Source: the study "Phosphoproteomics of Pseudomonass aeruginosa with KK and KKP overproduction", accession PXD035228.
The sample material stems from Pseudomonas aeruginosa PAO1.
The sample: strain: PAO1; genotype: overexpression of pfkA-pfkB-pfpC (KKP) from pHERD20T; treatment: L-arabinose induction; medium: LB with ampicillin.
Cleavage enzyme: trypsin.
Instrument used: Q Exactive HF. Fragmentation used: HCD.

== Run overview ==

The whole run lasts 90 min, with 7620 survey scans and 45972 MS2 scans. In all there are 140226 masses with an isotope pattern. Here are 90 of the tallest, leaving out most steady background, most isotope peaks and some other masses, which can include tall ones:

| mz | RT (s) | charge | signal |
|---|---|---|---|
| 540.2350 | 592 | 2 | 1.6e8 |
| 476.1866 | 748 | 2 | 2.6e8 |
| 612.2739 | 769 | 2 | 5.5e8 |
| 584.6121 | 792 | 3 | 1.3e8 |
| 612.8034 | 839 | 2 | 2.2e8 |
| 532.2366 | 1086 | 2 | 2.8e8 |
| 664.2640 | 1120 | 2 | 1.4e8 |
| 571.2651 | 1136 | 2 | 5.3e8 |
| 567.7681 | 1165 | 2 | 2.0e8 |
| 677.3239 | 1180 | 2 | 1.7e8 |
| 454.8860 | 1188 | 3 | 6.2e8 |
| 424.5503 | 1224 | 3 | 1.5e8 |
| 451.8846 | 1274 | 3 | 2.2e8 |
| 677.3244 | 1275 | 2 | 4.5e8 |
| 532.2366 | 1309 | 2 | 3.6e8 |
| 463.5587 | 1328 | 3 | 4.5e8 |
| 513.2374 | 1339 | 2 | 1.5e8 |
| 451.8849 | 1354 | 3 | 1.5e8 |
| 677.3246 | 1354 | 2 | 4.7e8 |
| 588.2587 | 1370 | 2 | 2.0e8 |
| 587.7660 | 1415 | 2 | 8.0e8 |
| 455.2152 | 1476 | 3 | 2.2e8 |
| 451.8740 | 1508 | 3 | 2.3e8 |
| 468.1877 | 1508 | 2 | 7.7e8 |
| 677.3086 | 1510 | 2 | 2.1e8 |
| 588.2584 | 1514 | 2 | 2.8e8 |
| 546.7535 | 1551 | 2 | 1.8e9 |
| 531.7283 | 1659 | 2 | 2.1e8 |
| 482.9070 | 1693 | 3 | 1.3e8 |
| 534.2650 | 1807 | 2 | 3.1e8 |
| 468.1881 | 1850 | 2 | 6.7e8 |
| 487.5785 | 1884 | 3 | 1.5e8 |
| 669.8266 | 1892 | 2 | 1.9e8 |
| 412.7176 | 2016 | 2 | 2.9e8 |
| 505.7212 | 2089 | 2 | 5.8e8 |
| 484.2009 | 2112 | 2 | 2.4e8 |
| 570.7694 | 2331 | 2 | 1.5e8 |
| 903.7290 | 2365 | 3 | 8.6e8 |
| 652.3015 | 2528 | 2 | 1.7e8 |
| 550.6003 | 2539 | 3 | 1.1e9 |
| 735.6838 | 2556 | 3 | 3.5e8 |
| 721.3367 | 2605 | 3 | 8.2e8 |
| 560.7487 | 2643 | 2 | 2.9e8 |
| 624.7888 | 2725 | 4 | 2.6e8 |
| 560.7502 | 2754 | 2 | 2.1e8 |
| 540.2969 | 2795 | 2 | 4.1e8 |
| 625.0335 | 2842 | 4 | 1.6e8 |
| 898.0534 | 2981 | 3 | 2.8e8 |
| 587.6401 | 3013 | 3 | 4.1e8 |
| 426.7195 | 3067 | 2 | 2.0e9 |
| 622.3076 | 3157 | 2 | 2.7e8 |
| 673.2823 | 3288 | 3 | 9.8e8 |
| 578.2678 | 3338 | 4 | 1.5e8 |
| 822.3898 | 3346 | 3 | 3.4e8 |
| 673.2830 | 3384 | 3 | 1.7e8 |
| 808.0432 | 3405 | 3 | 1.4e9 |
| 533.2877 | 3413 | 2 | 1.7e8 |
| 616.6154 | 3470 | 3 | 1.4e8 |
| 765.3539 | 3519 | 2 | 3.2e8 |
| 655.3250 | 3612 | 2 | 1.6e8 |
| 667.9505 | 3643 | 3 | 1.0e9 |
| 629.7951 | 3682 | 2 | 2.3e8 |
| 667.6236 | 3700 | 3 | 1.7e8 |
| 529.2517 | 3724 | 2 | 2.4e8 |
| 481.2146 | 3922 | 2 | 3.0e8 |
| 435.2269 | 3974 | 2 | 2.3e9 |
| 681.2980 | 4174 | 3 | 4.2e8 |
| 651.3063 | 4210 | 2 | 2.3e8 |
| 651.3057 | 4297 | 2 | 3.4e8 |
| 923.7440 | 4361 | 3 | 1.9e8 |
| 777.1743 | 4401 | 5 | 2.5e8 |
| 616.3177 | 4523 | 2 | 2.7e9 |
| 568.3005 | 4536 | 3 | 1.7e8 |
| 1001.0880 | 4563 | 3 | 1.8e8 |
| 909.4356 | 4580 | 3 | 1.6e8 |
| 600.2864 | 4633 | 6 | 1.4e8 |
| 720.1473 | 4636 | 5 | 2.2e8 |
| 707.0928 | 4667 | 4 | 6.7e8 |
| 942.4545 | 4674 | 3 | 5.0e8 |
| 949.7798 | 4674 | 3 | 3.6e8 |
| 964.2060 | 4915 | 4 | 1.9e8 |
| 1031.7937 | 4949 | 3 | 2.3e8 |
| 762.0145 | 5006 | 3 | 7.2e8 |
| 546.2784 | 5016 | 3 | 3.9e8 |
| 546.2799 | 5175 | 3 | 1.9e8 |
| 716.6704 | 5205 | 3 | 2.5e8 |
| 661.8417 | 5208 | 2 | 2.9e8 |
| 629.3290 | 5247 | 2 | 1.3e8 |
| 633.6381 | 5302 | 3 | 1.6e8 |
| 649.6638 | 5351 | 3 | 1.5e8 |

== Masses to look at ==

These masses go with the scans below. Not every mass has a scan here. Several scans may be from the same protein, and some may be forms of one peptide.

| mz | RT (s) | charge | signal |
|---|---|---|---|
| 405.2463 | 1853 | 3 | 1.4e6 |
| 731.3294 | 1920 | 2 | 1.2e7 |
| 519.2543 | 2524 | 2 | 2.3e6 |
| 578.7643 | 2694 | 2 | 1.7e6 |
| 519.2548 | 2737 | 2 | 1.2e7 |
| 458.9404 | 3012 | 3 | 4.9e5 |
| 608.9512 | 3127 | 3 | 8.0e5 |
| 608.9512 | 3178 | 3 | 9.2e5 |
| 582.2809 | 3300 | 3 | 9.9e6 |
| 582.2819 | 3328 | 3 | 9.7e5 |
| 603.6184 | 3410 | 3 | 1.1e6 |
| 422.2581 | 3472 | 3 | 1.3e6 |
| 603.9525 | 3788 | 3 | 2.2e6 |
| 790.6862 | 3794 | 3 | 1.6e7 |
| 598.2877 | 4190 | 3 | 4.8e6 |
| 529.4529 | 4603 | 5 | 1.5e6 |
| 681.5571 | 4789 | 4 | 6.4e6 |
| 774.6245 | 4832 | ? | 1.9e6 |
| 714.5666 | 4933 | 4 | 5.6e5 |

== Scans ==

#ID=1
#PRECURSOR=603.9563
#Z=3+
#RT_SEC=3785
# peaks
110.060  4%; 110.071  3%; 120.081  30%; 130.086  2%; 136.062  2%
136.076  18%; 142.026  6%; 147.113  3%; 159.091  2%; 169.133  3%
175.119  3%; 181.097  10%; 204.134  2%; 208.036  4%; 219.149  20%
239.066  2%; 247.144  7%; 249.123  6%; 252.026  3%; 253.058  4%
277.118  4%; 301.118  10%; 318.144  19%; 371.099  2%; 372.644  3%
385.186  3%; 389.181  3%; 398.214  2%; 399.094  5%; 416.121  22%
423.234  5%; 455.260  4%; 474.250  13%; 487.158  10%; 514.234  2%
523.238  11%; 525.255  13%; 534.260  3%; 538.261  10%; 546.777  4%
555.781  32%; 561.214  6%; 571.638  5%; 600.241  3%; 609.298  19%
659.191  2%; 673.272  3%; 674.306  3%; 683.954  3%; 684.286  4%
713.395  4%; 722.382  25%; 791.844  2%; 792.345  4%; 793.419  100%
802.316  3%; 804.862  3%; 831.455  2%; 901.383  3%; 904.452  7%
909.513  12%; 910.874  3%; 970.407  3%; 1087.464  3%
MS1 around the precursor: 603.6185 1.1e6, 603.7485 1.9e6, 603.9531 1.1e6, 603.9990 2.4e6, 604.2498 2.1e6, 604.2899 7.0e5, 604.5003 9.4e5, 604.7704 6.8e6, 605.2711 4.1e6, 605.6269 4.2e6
Ion assignments: 130.086 = y1-NH3+; 147.113 = y1+; 455.260 = y8++; 561.214 = b5-H3PO4+; 659.191 = b5+; 674.306 = b6-H3PO4+; 713.395 = y6+; 909.513 = y8+
Interpretation: MAQT[+79.9663]M[+15.9949]IQPVQNNPLK selected as M+1
Reliability: 0.35
Runners-up: M[+15.9949]AQT[+79.9663]MIQPVQNNPLK selected as M+1 (0.20)
Positional isomers that this scan does not fully resolve.

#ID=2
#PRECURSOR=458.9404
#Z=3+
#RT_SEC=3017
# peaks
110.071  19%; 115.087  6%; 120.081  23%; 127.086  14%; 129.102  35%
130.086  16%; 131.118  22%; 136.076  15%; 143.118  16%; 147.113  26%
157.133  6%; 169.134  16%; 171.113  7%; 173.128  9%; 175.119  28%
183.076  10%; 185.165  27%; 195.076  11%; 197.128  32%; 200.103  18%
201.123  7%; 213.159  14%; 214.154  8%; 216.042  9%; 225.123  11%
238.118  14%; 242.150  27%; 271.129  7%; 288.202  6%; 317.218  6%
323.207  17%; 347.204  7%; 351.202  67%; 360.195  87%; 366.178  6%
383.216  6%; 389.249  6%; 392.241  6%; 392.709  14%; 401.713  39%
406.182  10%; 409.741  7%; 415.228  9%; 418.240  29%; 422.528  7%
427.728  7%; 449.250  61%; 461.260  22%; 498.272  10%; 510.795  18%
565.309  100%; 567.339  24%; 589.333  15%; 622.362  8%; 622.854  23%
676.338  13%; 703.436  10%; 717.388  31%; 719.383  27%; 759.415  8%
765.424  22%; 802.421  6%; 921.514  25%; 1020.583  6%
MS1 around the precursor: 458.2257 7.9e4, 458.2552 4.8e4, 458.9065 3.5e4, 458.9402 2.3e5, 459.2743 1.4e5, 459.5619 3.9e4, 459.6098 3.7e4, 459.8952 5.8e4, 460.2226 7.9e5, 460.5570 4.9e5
Ion assignments: 129.102 = y1-H2O+; 130.086 = y1-NH3+; 136.076 = imm Y; 147.113 = y1+; 201.123 = y2-NH3+; 214.154 = a2+; 225.123 = b2-NH3+; 242.150 = b2+; 383.216 = y7++; 461.260 = y9++; 510.795 = y10++; 567.339 = y11++; 622.854 = y12-NH3++; 765.424 = y7+; 921.514 = y9+; 1020.583 = y10+
Interpretation: LQLVGVGYKAQAK
Reliability: 0.90
Runners-up: nothing close

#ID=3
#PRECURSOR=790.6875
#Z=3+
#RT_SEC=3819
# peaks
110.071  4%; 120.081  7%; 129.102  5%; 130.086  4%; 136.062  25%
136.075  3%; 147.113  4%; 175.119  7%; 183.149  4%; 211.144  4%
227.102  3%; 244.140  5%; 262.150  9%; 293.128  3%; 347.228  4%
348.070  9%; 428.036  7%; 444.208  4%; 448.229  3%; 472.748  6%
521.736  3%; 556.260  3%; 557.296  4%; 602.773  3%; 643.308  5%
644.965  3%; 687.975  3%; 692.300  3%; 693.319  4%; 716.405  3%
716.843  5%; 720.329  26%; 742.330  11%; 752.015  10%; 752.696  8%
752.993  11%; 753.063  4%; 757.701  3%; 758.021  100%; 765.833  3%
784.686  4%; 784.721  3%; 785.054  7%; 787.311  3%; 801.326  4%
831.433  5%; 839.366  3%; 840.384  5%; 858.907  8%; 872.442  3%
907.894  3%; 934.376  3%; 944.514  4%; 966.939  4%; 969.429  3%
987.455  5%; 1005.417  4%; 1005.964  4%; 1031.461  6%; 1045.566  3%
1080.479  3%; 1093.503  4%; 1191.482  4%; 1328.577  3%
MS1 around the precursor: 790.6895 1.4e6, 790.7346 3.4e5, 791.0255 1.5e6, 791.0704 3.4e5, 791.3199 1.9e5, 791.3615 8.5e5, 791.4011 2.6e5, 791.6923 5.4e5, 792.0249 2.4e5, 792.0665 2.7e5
Ion assignments: 110.071 = imm H; 120.081 = imm F; 175.119 = y1+; 183.149 = a2+; 211.144 = b2+; 227.102 = internal PE; 244.140 = y2-H2O+; 262.150 = y2+; 293.128 = y4++; 472.748 = y8-H3PO4++; 521.736 = y8++; 556.260 = b5+; 643.308 = y11-H3PO4++; 692.300 = y11++; 693.319 = b6+; 716.843 = y12-H3PO4++; 752.993 = y18+++; 758.021 = precursor-H3PO4+++; 765.833 = y12++; 784.686 = precursor-H2O+++; 801.326 = y6+; 839.366 = y13++; 840.384 = b7+; 858.907 = y14-H3PO4++; 907.894 = y14++; 966.939 = y16-H3PO4++; 987.455 = b8+; 1005.964 = b17-H3PO4++; 1031.461 = y17-H3PO4++; 1328.577 = b11+
Interpretation: LPESEHFFPEDQITDRS[+79.9663]SR
Reliability: 0.90
Runners-up: LPESEHFFPEDQITDRSS[+79.9663]R (0.05)
Positional isomers that this scan does not fully resolve.

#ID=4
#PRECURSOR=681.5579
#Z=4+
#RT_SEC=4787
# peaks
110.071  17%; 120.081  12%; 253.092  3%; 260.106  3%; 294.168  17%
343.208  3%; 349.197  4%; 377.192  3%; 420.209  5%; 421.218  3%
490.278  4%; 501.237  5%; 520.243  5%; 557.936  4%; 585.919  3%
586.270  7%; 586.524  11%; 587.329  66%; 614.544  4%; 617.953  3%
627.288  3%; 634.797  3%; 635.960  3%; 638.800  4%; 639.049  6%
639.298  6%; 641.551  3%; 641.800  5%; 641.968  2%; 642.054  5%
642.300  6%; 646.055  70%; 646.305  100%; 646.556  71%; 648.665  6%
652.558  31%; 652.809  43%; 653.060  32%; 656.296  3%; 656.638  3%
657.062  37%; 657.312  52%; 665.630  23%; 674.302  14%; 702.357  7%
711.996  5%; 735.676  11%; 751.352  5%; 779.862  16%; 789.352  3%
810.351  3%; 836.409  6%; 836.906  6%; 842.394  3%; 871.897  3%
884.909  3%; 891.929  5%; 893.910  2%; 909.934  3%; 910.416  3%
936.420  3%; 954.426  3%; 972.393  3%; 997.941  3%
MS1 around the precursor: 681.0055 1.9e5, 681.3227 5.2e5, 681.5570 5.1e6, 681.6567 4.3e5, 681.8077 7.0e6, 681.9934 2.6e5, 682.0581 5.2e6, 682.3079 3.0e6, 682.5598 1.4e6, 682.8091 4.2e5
Ion assignments: 110.071 = imm H; 120.081 = imm F; 294.168 = y5++; 343.208 = y3+; 420.209 = y7++; 421.218 = b4-H3PO4+; 490.278 = y4+; 501.237 = y12+++; 520.243 = y13+++; 557.936 = y14+++; 586.270 = y20++++; 586.524 = y20++++ M+1; 587.329 = y5+; 614.544 = y21++++; 657.062 = precursor-H3PO4++++; 657.312 = precursor-H3PO4++++ M+1; 674.302 = y11-NH3++; 702.357 = y6+; 711.996 = y18+++; 735.676 = y19+++; 751.352 = y12++; 779.862 = y13++; 836.409 = y14++; 836.906 = y14++ M+1; 893.910 = b16-H3PO4++; 909.934 = y15++; 954.426 = b9-H3PO4+
Interpretation: T[+79.9663]SLHADEAFLGHYQFSHDPFAPR
Reliability: 0.60
Runners-up: TS[+79.9663]LHADEAFLGHYQFSHDPFAPR (0.35)
Positional isomers that this scan does not fully resolve.

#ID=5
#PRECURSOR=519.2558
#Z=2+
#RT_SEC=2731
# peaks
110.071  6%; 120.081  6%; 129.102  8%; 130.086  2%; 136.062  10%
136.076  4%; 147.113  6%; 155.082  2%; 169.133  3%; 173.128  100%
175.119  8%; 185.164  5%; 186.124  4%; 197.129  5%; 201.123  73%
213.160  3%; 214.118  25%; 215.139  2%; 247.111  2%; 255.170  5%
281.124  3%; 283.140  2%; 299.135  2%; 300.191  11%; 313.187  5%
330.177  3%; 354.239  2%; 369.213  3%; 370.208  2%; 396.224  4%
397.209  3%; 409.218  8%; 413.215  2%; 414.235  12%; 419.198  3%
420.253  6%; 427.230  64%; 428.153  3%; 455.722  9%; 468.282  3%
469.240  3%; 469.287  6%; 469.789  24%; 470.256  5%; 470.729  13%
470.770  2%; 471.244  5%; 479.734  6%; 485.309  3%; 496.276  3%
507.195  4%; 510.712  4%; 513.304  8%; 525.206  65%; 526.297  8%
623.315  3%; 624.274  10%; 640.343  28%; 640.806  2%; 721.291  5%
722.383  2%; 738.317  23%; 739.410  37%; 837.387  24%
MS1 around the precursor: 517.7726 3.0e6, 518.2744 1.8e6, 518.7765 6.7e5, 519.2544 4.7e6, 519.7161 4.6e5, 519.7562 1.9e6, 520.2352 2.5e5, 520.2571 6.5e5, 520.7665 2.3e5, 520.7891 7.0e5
Ion assignments: 129.102 = y1-H2O+; 130.086 = y1-NH3+; 147.113 = y1+; 155.082 = internal PG; 169.133 = internal VP-CO; 173.128 = a2+; 185.164 = internal LV-CO; 197.129 = internal VP; 201.123 = b2+; 213.160 = internal LV; 214.118 = y5-H3PO4++; 300.191 = b3+; 313.187 = internal VNV; 330.177 = y4-H3PO4+; 370.208 = y8-H3PO4++; 396.224 = b4-H2O+; 397.209 = b4-NH3+; 414.235 = b4+; 419.198 = y8++; 427.230 = y5-H3PO4+; 428.153 = y4+; 485.309 = a5+; 496.276 = b5-NH3+; 507.195 = y5-H2O+; 513.304 = b5+; 525.206 = y5+; 526.297 = y6-H3PO4+; 624.274 = y6+; 640.343 = y7-H3PO4+; 721.291 = y7-NH3+; 738.317 = y7+; 739.410 = y8-H3PO4+; 837.387 = y8+
Interpretation: SLVNVPGGS[+79.9663]K
Reliability: 0.99
Runners-up: nothing close

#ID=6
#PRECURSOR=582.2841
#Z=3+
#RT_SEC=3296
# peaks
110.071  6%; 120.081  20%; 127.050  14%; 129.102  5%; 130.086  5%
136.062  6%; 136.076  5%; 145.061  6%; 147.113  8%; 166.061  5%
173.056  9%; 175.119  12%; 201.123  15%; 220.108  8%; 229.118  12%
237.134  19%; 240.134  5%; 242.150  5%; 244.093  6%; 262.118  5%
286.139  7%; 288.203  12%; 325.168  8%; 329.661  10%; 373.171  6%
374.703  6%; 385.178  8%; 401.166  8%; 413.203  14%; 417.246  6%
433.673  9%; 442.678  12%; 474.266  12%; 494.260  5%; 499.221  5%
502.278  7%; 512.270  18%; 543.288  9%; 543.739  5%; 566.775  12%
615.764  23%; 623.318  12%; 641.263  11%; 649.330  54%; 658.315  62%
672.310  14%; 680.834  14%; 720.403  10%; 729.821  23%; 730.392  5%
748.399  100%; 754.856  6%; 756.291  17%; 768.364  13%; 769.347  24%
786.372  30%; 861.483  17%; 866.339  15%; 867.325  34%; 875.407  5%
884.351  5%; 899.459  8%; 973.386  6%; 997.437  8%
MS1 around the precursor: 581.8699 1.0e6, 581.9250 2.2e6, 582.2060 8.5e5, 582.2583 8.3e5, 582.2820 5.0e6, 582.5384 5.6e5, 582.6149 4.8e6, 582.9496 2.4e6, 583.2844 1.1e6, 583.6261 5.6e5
Ion assignments: 110.071 = imm H; 175.119 = y1+; 201.123 = internal VE-CO; 229.118 = internal VE; 237.134 = b2+; 242.150 = internal IQ; 244.093 = internal QD; 288.203 = y2+; 325.168 = b6++; 329.661 = y6-H3PO4++; 374.703 = b7++; 413.203 = internal PSVE; 417.246 = y3+; 433.673 = y7-H2O++; 442.678 = y7++; 474.266 = y4+; 499.221 = y8++; 502.278 = b5-H2O+; 512.270 = internal PSVEV; 543.288 = y5-H3PO4+; 641.263 = y5+; 649.330 = b6+; 658.315 = y6-H3PO4+; 720.403 = a7+; 730.392 = b7-H2O+; 748.399 = b7+; 754.856 = y13++; 756.291 = y6+; 786.372 = y7-H3PO4+; 861.483 = b8+; 866.339 = y7-H2O+; 867.325 = y7-NH3+; 884.351 = y7+; 899.459 = y8-H3PO4+; 997.437 = y8+
Interpretation: VHPSVEVIQDS[+79.9663]GELR
Reliability: 0.99
Runners-up: nothing close

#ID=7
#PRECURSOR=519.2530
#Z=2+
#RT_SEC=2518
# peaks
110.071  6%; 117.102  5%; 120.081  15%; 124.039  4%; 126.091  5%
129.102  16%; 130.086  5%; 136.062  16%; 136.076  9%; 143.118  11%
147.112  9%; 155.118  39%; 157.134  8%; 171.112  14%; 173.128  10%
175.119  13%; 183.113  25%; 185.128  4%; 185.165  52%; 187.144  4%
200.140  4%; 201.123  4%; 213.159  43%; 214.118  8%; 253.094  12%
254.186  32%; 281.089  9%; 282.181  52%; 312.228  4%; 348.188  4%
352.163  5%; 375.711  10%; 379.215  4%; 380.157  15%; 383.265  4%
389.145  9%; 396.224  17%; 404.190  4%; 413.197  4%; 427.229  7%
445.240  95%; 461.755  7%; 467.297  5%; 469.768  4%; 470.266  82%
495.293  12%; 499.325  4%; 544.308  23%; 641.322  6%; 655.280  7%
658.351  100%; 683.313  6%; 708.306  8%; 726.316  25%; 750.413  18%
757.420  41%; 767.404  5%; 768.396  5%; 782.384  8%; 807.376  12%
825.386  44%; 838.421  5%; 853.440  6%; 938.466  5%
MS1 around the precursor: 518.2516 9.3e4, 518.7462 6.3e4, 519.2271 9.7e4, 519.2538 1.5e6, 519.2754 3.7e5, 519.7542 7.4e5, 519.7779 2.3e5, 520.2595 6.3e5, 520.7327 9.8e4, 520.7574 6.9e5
Ion assignments: 129.102 = y1-H2O+; 130.086 = y1-NH3+; 147.112 = y1+; 183.113 = b2-H3PO4+; 185.165 = internal LV-CO; 213.159 = internal LV; 214.118 = y5-H2O++; 253.094 = a2+; 281.089 = b2+; 282.181 = b3-H3PO4+; 348.188 = y4+; 352.163 = a3+; 379.215 = y8++; 380.157 = b3+; 396.224 = b4-H3PO4+; 427.229 = y5-H2O+; 445.240 = y5+; 470.266 = precursor-H3PO4++; 495.293 = b5-H3PO4+; 544.308 = y6+; 641.322 = y7-NH3+; 658.351 = y7+; 757.420 = y8+
Interpretation: S[+79.9663]LVNVPGGSK
Reliability: 0.99
Runners-up: nothing close

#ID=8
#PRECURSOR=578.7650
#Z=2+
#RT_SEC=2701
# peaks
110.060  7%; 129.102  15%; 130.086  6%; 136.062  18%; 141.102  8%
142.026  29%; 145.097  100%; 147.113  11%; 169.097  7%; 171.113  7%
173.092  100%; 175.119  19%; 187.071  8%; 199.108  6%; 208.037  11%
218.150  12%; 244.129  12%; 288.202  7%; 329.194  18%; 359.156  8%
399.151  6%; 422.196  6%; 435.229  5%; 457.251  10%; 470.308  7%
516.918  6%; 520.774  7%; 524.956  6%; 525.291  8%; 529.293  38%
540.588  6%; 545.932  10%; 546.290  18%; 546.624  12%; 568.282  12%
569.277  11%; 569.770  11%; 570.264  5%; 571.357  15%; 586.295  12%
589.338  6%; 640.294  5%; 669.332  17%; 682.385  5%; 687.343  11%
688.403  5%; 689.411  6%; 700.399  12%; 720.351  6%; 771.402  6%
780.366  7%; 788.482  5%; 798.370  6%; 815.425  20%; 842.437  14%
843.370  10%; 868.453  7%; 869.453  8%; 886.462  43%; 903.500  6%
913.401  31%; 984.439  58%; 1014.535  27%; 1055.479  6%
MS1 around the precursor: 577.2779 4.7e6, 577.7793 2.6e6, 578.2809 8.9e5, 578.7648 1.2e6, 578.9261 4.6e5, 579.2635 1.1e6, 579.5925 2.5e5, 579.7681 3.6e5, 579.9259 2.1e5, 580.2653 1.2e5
Ion assignments: 145.097 = a2+; 173.092 = b2+; 175.119 = y1+; 187.071 = internal AD; 244.129 = b3+; 288.202 = y2+; 359.156 = b4+; 470.308 = y4-H3PO4+; 568.282 = y4+; 571.357 = y5-H3PO4+; 669.332 = y5+; 700.399 = y6-H3PO4+; 780.366 = y6-H2O+; 798.370 = y6+; 815.425 = y7-H3PO4+; 886.462 = y8-H3PO4+; 913.401 = y7+; 984.439 = y8+; 1055.479 = y9+
Interpretation: TAADETS[+79.9663]LLR
Reliability: 0.98
Runners-up: nothing close

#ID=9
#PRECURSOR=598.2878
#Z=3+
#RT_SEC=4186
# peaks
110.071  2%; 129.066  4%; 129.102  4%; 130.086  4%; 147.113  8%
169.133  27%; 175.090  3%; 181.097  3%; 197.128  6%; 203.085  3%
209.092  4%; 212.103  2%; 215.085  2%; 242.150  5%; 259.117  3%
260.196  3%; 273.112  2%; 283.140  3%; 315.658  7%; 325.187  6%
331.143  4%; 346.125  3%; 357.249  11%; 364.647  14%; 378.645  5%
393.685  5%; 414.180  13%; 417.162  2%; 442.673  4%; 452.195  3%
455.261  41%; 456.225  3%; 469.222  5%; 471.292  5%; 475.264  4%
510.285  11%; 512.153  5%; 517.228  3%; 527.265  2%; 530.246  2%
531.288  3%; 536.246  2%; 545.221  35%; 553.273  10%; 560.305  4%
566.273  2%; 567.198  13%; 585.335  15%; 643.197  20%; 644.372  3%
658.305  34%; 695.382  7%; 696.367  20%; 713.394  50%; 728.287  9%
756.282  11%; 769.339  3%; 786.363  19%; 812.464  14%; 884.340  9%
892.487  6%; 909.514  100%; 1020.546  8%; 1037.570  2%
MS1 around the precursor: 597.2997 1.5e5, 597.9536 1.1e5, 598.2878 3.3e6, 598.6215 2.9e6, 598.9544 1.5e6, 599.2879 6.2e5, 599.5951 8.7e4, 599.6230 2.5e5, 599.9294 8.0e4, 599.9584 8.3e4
Ion assignments: 129.102 = y1-H2O+; 130.086 = y1-NH3+; 147.113 = y1+; 169.133 = internal PV-CO; 175.090 = a2+; 197.128 = internal PV; 203.085 = b2+; 212.103 = internal NP; 242.150 = internal IQ; 260.196 = y2+; 325.187 = internal QPV; 331.143 = b3+; 357.249 = y3+; 414.180 = b4-H3PO4+; 455.261 = y8++; 471.292 = y4+; 512.153 = b4+; 545.221 = b5-H3PO4+; 553.273 = internal PVQNN; 585.335 = y5+; 643.197 = b5+; 658.305 = b6-H3PO4+; 696.367 = y6-NH3+; 713.394 = y6+; 728.287 = a6+; 756.282 = b6+; 786.363 = b7-H3PO4+; 812.464 = y7+; 884.340 = b7+; 892.487 = y8-NH3+; 909.514 = y8+; 1020.546 = y9-NH3+; 1037.570 = y9+
Interpretation: MAQT[+79.9663]MIQPVQNNPLK
Reliability: 0.99
Runners-up: nothing close

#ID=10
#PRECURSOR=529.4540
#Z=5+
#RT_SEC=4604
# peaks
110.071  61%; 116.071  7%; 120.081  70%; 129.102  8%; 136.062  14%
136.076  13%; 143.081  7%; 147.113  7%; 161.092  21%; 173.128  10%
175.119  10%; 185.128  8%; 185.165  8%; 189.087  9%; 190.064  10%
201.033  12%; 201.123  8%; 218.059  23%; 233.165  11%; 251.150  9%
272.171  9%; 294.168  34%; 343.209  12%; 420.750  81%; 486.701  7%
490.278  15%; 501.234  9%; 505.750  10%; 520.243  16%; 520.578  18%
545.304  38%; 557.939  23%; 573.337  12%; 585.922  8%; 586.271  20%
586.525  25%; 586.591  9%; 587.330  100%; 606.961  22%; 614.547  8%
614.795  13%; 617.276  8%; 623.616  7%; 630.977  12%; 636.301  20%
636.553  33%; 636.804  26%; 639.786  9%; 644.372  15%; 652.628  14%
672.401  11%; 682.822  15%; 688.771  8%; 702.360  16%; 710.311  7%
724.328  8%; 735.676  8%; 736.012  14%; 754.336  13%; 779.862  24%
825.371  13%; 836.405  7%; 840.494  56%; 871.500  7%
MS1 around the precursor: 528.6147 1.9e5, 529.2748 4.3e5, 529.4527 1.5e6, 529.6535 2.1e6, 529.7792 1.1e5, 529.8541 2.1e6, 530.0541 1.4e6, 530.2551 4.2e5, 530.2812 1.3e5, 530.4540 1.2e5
Ion assignments: 110.071 = imm H; 120.081 = imm F; 136.076 = imm Y; 161.092 = a2+; 173.128 = internal SL-CO; 175.119 = y1+; 189.087 = b2+; 201.123 = internal SL; 251.150 = internal LH; 272.171 = y2+; 294.168 = y5++; 343.209 = y3+; 490.278 = y4+; 501.234 = y12+++; 520.243 = y13+++; 520.578 = y13+++ M+1; 557.939 = y14+++; 587.330 = y5+; 606.961 = y15+++; 682.822 = y11++; 702.360 = y6+; 735.676 = y19+++; 736.012 = y19+++ M+1; 754.336 = b7+; 779.862 = y13++; 825.371 = b8+; 836.405 = y14++
Interpretation: TSLHADEAFLGHYQFSHDPFAPR
Reliability: 0.99
Runners-up: nothing close

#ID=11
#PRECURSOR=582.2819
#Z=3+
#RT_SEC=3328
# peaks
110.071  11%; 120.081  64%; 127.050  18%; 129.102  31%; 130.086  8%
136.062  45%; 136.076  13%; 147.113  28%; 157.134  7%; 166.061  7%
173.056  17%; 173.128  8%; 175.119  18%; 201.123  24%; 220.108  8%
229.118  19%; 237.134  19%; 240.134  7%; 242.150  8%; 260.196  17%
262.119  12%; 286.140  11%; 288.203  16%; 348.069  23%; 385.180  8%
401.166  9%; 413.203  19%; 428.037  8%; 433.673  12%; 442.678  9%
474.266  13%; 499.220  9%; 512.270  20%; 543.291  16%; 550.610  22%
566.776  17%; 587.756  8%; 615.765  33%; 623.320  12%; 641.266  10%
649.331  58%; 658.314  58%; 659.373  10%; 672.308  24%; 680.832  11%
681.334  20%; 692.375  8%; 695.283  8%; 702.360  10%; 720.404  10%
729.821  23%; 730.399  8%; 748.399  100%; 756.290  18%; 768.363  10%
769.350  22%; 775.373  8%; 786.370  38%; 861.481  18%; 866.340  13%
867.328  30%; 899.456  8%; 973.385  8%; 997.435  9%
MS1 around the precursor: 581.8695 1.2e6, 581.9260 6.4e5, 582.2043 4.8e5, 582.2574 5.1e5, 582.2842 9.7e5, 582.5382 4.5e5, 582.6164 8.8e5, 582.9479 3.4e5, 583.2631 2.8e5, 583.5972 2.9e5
The same precursor as scan 6. Recurring here: that scan's y1+, y2+, y4+, y5+, y6+, y7++, y8+ and y8++.
Ion assignments: 110.071 = imm H; 175.119 = y1+; 201.123 = internal VE-CO; 229.118 = internal VE; 237.134 = b2+; 242.150 = internal IQ; 288.203 = y2+; 413.203 = internal PSVE; 433.673 = y7-H2O++; 442.678 = y7++; 474.266 = y4+; 499.220 = y8++; 512.270 = internal PSVEV; 543.291 = y5-H3PO4+; 641.266 = y5+; 649.331 = b6+; 658.314 = y6-H3PO4+; 720.404 = a7+; 748.399 = b7+; 756.290 = y6+; 786.370 = y7-H3PO4+; 861.481 = b8+; 866.340 = y7-H2O+; 867.328 = y7-NH3+; 899.456 = y8-H3PO4+; 997.435 = y8+
Interpretation: VHPSVEVIQDS[+79.9663]GELR
Reliability: 0.99
Runners-up: nothing close

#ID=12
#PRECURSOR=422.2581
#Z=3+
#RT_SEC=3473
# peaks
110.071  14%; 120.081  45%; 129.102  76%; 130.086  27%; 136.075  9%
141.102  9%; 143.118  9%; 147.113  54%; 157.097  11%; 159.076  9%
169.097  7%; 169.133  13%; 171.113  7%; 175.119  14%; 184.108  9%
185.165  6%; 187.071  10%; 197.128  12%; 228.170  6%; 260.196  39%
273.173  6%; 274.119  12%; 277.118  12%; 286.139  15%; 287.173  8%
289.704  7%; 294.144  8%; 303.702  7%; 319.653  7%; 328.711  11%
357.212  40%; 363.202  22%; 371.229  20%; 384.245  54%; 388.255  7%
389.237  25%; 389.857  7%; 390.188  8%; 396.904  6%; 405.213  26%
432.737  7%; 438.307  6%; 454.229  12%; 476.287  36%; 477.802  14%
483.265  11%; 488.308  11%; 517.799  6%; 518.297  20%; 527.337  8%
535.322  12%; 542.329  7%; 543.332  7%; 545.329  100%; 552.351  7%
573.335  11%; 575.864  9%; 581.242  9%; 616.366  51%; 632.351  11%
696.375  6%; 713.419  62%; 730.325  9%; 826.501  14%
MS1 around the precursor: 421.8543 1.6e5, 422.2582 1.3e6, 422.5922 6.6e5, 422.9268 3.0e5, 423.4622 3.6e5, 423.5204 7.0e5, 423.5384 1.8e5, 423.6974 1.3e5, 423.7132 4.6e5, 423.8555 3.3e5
Ion assignments: 129.102 = y1-H2O+; 130.086 = y1-NH3+; 141.102 = internal PA-CO; 147.113 = y1+; 157.097 = internal GV; 169.097 = internal PA; 169.133 = internal PV-CO; 184.108 = a2+; 197.128 = internal PV; 228.170 = internal VK; 260.196 = y2+; 286.139 = internal GVE; 294.144 = b3-NH3+; 357.212 = y7++; 371.229 = y3-H2O+; 384.245 = y11+++; 389.237 = y3+; 438.307 = internal PVKL; 454.229 = internal PAGVE; 477.802 = y9++; 488.308 = y4+; 527.337 = y10++; 535.322 = b5-NH3+; 545.329 = y5+; 552.351 = b5+; 575.864 = y11++; 616.366 = y6+; 713.419 = y7+; 826.501 = y8+
Interpretation: NPVKLPAGVEIK
Reliability: 0.99
Runners-up: nothing close

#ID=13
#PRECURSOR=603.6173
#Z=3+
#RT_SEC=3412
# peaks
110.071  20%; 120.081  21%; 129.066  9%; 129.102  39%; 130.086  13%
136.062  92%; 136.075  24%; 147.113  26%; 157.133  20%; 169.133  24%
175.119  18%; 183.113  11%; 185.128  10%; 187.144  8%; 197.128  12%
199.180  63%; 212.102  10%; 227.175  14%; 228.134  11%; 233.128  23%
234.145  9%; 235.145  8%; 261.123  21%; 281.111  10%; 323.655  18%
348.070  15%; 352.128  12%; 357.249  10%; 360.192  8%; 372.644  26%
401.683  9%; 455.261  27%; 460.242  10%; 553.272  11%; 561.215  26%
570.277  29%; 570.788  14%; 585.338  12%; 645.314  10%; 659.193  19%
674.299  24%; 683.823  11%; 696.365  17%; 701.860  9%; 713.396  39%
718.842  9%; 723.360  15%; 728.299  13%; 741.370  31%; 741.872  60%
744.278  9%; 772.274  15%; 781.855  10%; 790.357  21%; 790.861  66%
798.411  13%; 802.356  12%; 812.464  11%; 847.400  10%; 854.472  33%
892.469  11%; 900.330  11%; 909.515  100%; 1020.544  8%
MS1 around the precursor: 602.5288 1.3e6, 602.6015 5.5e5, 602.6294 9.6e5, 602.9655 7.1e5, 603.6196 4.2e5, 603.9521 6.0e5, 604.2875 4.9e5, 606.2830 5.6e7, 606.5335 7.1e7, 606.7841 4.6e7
Compared with scan 9, this peptide measures about 15.99 Da heavier. Shared peaks include that scan's y1+, y3+, y5+, y6+, y7+, y8+ and y8++. Shifted by that mass: that scan's b5+ to 659.193, b6+ to 772.274, b7+ to 900.330.
Ion assignments: 129.102 = y1-H2O+; 130.086 = y1-NH3+; 147.113 = y1+; 357.249 = y3+; 455.261 = y8++; 553.272 = internal PVQNN; 561.215 = b5-H3PO4+; 585.338 = y5+; 659.193 = b5+; 674.299 = b6-H3PO4+; 696.365 = y6-NH3+; 713.396 = y6+; 744.278 = a6+; 772.274 = b6+; 802.356 = b7-H3PO4+; 812.464 = y7+; 900.330 = b7+; 909.515 = y8+; 1020.544 = y9-NH3+
Interpretation: MAQT[+79.9663]M[+15.9949]IQPVQNNPLK
Reliability: 0.80
Runners-up: M[+15.9949]AQT[+79.9663]MIQPVQNNPLK (0.20)
Positional isomers that this scan does not fully resolve.

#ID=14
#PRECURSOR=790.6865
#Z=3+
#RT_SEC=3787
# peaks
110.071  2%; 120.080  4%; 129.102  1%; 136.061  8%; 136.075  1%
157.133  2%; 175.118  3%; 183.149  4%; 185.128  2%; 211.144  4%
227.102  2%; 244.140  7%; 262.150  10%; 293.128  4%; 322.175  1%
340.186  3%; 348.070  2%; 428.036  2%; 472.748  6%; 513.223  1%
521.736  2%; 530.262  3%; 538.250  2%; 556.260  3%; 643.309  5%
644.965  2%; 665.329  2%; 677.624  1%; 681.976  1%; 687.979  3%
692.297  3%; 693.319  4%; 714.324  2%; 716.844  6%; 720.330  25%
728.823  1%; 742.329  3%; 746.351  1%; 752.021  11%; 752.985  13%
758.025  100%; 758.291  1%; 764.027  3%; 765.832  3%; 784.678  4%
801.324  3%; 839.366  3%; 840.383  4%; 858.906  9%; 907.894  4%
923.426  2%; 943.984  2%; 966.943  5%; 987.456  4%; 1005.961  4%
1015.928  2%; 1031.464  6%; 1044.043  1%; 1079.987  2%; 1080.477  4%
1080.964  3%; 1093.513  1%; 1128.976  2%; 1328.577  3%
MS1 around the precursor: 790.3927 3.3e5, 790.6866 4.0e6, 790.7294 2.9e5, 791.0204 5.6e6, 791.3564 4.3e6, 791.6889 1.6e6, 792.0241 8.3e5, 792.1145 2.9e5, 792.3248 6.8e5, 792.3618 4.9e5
Same precursor as scan 3. Recurring here: that scan's y4++, y6+, y8++, y11++, y12++, y13++, y14++ and y18+++.
Ion assignments: 110.071 = imm H; 120.080 = imm F; 175.118 = y1+; 183.149 = a2+; 211.144 = b2+; 227.102 = internal PE; 244.140 = y2-H2O+; 262.150 = y2+; 293.128 = y4++; 322.175 = b3-H2O+; 340.186 = b3+; 472.748 = y8-H3PO4++; 513.223 = y8-NH3++; 521.736 = y8++; 530.262 = y9-H3PO4++; 538.250 = b5-H2O+; 556.260 = b5+; 643.309 = y11-H3PO4++; 665.329 = a6+; 677.624 = y16+++; 692.297 = y11++; 693.319 = b6+; 716.844 = y12-H3PO4++; 728.823 = b12++; 752.985 = y18+++; 758.025 = precursor-H3PO4+++; 765.832 = y12++; 784.678 = precursor-H2O+++; 801.324 = y6+; 839.366 = y13++; 840.383 = b7+; 858.906 = y14-H3PO4++; 907.894 = y14++; 923.426 = y15-H3PO4++; 966.943 = y16-H3PO4++; 987.456 = b8+; 1005.961 = b17-H3PO4++; 1015.928 = y16++; 1031.464 = y17-H3PO4++; 1079.987 = y18-H3PO4++; 1128.976 = y18++; 1328.577 = b11+
Interpretation: LPESEHFFPEDQITDRS[+79.9663]SR
Reliability: 0.95
Runners-up: nothing close

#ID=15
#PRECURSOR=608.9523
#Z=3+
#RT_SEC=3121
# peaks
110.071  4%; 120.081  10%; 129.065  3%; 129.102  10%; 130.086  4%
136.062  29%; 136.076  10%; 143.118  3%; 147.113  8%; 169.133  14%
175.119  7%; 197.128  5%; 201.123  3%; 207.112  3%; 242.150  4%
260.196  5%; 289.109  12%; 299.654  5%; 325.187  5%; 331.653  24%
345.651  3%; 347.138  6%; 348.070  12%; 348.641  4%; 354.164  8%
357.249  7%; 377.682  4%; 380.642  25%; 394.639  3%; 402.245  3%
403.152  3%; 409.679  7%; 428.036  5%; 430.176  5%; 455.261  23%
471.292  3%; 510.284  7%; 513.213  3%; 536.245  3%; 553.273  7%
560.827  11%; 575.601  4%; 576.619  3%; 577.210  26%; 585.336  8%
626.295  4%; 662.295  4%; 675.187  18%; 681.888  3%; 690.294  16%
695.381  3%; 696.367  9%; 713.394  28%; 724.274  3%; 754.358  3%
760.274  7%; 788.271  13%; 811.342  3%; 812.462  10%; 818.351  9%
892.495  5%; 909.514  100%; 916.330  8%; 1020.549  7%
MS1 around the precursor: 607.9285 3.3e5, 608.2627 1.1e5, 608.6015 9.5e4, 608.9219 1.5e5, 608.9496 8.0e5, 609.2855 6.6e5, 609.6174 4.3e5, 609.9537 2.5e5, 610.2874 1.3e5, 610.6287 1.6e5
Against scan 9, the neutral mass is about 31.99 Da heavier. Shared peaks include that scan's y2+, y3+, y4+, y5+, y6+, y7+, y8+ and y8++. Shifted by that mass: that scan's b5+ to 675.187, b6+ to 788.271, b7+ to 916.330.
Ion assignments: 129.102 = y1-H2O+; 130.086 = y1-NH3+; 147.113 = y1+; 169.133 = internal PV-CO; 197.128 = internal PV; 242.150 = internal IQ; 260.196 = y2+; 325.187 = internal QPV; 347.138 = b3+; 357.249 = y3+; 430.176 = b4-H3PO4+; 455.261 = y8++; 471.292 = y4+; 553.273 = internal PVQNN; 577.210 = b5-H3PO4+; 585.336 = y5+; 675.187 = b5+; 690.294 = b6-H3PO4+; 696.367 = y6-NH3+; 713.394 = y6+; 724.274 = b6-CH4SO+; 760.274 = a6+; 788.271 = b6+; 812.462 = y7+; 818.351 = b7-H3PO4+; 892.495 = y8-NH3+; 909.514 = y8+; 916.330 = b7+; 1020.549 = y9-NH3+
Interpretation: M[+15.9949]AQT[+79.9663]M[+15.9949]IQPVQNNPLK
Reliability: 0.99
Runners-up: nothing close

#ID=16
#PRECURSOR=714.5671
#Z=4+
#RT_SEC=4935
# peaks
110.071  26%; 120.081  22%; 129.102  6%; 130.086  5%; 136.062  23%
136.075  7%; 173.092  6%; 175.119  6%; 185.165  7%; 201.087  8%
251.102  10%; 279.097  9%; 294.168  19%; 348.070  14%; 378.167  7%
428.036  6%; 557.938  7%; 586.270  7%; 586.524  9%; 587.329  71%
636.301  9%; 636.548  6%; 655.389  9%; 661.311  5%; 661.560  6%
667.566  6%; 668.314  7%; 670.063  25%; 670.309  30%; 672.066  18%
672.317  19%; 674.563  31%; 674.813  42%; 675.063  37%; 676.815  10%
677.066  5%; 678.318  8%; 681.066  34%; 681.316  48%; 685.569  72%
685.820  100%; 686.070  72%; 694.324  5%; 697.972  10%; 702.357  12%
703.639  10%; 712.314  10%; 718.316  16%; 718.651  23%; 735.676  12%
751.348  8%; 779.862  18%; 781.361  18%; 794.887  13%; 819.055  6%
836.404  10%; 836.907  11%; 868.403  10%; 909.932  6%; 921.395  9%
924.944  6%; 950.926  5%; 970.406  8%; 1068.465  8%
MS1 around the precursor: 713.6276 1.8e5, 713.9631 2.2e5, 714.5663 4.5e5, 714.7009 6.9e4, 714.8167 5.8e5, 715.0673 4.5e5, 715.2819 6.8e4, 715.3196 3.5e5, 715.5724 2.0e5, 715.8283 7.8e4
Ion assignments: 110.071 = imm H; 120.081 = imm F; 136.075 = imm Y; 175.119 = y1+; 294.168 = y5++; 557.938 = y14+++; 587.329 = y5+; 636.301 = y22++++; 636.548 = y22++++ M+1; 702.357 = y6+; 735.676 = y19+++; 751.348 = y12++; 779.862 = y13++; 781.361 = y20+++; 819.055 = y21+++; 836.404 = y14++; 836.907 = y14++ M+1; 909.932 = y15++
Interpretation: MT[+79.9663]SLHADEAFLGHYQFSHDPFAPR selected as M+1
Reliability: 0.60
Runners-up: MTS[+79.9663]LHADEAFLGHYQFSHDPFAPR selected as M+1 (0.30)
Positional isomers that this scan does not fully resolve.

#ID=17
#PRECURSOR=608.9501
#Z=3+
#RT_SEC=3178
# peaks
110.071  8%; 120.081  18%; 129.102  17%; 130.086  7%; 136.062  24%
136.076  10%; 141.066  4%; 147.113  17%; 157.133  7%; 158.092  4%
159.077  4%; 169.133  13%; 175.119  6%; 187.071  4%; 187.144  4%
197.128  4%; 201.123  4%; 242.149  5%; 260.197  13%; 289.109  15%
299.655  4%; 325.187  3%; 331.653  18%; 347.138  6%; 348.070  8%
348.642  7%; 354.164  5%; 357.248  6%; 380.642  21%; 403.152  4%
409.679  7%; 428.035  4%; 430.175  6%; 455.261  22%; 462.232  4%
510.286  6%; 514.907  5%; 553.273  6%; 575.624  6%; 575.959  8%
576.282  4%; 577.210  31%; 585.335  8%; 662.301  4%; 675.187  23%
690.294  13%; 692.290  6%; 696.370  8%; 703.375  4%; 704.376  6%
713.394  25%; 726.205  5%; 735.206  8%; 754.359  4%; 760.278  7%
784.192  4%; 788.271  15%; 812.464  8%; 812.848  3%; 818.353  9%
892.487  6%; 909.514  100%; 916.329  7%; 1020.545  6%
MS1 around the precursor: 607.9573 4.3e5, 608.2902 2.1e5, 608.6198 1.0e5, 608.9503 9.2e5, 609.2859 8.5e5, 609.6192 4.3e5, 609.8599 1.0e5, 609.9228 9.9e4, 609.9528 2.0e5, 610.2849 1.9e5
Same precursor as scan 15. Shared peaks include that scan's y1+, y2+, y3+, y5+, y6+, y7+, y8+ and y8++.
Ion assignments: 129.102 = y1-H2O+; 130.086 = y1-NH3+; 147.113 = y1+; 169.133 = internal PV-CO; 197.128 = internal PV; 242.149 = internal IQ; 260.197 = y2+; 325.187 = internal QPV; 347.138 = b3+; 357.248 = y3+; 430.175 = b4-H3PO4+; 455.261 = y8++; 553.273 = internal PVQNN; 577.210 = b5-H3PO4+; 585.335 = y5+; 675.187 = b5+; 690.294 = b6-H3PO4+; 696.370 = y6-NH3+; 713.394 = y6+; 760.278 = a6+; 788.271 = b6+; 812.464 = y7+; 818.353 = b7-H3PO4+; 892.487 = y8-NH3+; 909.514 = y8+; 916.329 = b7+; 1020.545 = y9-NH3+
Interpretation: M[+15.9949]AQT[+79.9663]M[+15.9949]IQPVQNNPLK
Reliability: 0.99
Runners-up: nothing close

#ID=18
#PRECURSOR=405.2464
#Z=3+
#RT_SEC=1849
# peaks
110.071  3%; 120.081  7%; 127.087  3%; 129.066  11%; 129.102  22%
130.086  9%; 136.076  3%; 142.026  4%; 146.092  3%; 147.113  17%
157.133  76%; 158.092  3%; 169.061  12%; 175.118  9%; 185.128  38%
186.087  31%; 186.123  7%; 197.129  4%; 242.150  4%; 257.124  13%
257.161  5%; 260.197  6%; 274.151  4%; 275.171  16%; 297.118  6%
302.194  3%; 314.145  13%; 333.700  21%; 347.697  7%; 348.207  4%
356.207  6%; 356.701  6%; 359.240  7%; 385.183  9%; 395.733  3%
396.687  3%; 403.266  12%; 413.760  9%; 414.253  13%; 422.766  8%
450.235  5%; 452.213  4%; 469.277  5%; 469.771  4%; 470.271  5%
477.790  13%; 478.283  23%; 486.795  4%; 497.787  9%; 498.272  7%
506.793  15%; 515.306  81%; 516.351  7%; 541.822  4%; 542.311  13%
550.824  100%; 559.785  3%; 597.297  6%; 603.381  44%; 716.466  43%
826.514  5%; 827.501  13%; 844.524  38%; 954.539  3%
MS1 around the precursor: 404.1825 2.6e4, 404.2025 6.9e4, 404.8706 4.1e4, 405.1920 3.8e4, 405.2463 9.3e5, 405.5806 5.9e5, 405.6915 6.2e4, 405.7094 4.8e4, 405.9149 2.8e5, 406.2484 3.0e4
Ion assignments: 129.066 = internal AG; 129.102 = y1-H2O+; 130.086 = y1-NH3+; 147.113 = y1+; 157.133 = a2+; 158.092 = internal GQ-CO; 185.128 = b2+; 186.087 = internal GQ; 186.123 = internal KG; 242.150 = b3+; 257.124 = internal QQ; 257.161 = y3-H2O+; 275.171 = y3+; 302.194 = y6++; 314.145 = internal GQQ; 385.183 = internal AGQQ; 403.266 = y4+; 413.760 = y8-H2O++; 414.253 = y8-NH3++; 422.766 = y8++; 470.271 = a5+; 477.790 = y9-H2O++; 478.283 = y9-NH3++; 486.795 = y9++; 498.272 = b5+; 506.793 = y10-NH3++; 515.306 = y10++; 516.351 = y5+; 541.822 = y11-H2O++; 542.311 = y11-NH3++; 550.824 = y11++; 603.381 = y6+; 716.466 = y7+; 826.514 = y8-H2O+; 827.501 = y8-NH3+; 844.524 = y8+
Interpretation: LAGQQLSIKGAK
Reliability: 0.99
Runners-up: nothing close

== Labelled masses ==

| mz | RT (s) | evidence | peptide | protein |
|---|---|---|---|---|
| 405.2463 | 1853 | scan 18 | LAGQQLSIKGAK | rplF |
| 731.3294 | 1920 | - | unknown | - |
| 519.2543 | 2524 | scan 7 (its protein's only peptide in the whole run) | S[+79.9663]LVNVPGGSK | ptsN (rests on one peptide) |
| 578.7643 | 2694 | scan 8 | TAADETS[+79.9663]LLR | SPOR domain-containing protein (Q9HUD4) |
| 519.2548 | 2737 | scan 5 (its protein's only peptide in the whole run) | SLVNVPGGS[+79.9663]K | ptsN (rests on one peptide) |
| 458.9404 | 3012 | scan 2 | LQLVGVGYKAQAK | rplF |
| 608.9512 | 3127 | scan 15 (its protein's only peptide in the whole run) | M[+15.9949]AQT[+79.9663]M[+15.9949]IQPVQNNPLK | fha1 (rests on one peptide) |
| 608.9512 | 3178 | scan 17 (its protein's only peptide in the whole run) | M[+15.9949]AQT[+79.9663]M[+15.9949]IQPVQNNPLK | fha1 (rests on one peptide) |
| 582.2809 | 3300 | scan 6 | VHPSVEVIQDS[+79.9663]GELR | rplF |
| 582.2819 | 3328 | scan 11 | VHPSVEVIQDS[+79.9663]GELR | rplF |
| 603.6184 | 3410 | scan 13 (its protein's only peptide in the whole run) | MAQT[+79.9663]M[+15.9949]IQPVQNNPLK (site uncertain) | fha1 (rests on one peptide) |
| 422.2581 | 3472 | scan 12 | NPVKLPAGVEIK | rplF |
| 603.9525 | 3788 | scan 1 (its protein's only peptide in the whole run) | MAQT[+79.9663]M[+15.9949]IQPVQNNPLK selected as M+1 (only a guess) | fha1, if the peptide is right (rests on one peptide) |
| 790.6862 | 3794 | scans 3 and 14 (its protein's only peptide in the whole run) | LPESEHFFPEDQITDRS[+79.9663]SR | era (rests on one peptide) |
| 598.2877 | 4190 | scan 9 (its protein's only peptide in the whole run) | MAQT[+79.9663]MIQPVQNNPLK | fha1 (rests on one peptide) |
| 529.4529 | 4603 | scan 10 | TSLHADEAFLGHYQFSHDPFAPR | SPOR domain-containing protein (Q9HUD4) |
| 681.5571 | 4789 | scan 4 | T[+79.9663]SLHADEAFLGHYQFSHDPFAPR (site uncertain) | SPOR domain-containing protein (Q9HUD4) |
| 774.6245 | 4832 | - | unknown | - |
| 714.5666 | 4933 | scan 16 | MT[+79.9663]SLHADEAFLGHYQFSHDPFAPR selected as M+1 (site uncertain) | SPOR domain-containing protein (Q9HUD4) |

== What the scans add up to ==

- Scans 2, 6, 11, 12 and 18: 4 peptides of Large ribosomal subunit protein uL6 (rplF, Q9HWF0). These scans cover residues 7-30, 37-51 and 87-99 of its 177 residues.
- Scans 4, 8, 10 and 16: 3 peptides of SPOR domain-containing protein (PA5037, Q9HUD4). These scans cover residues 1-24 and 88-97 of its 551 residues.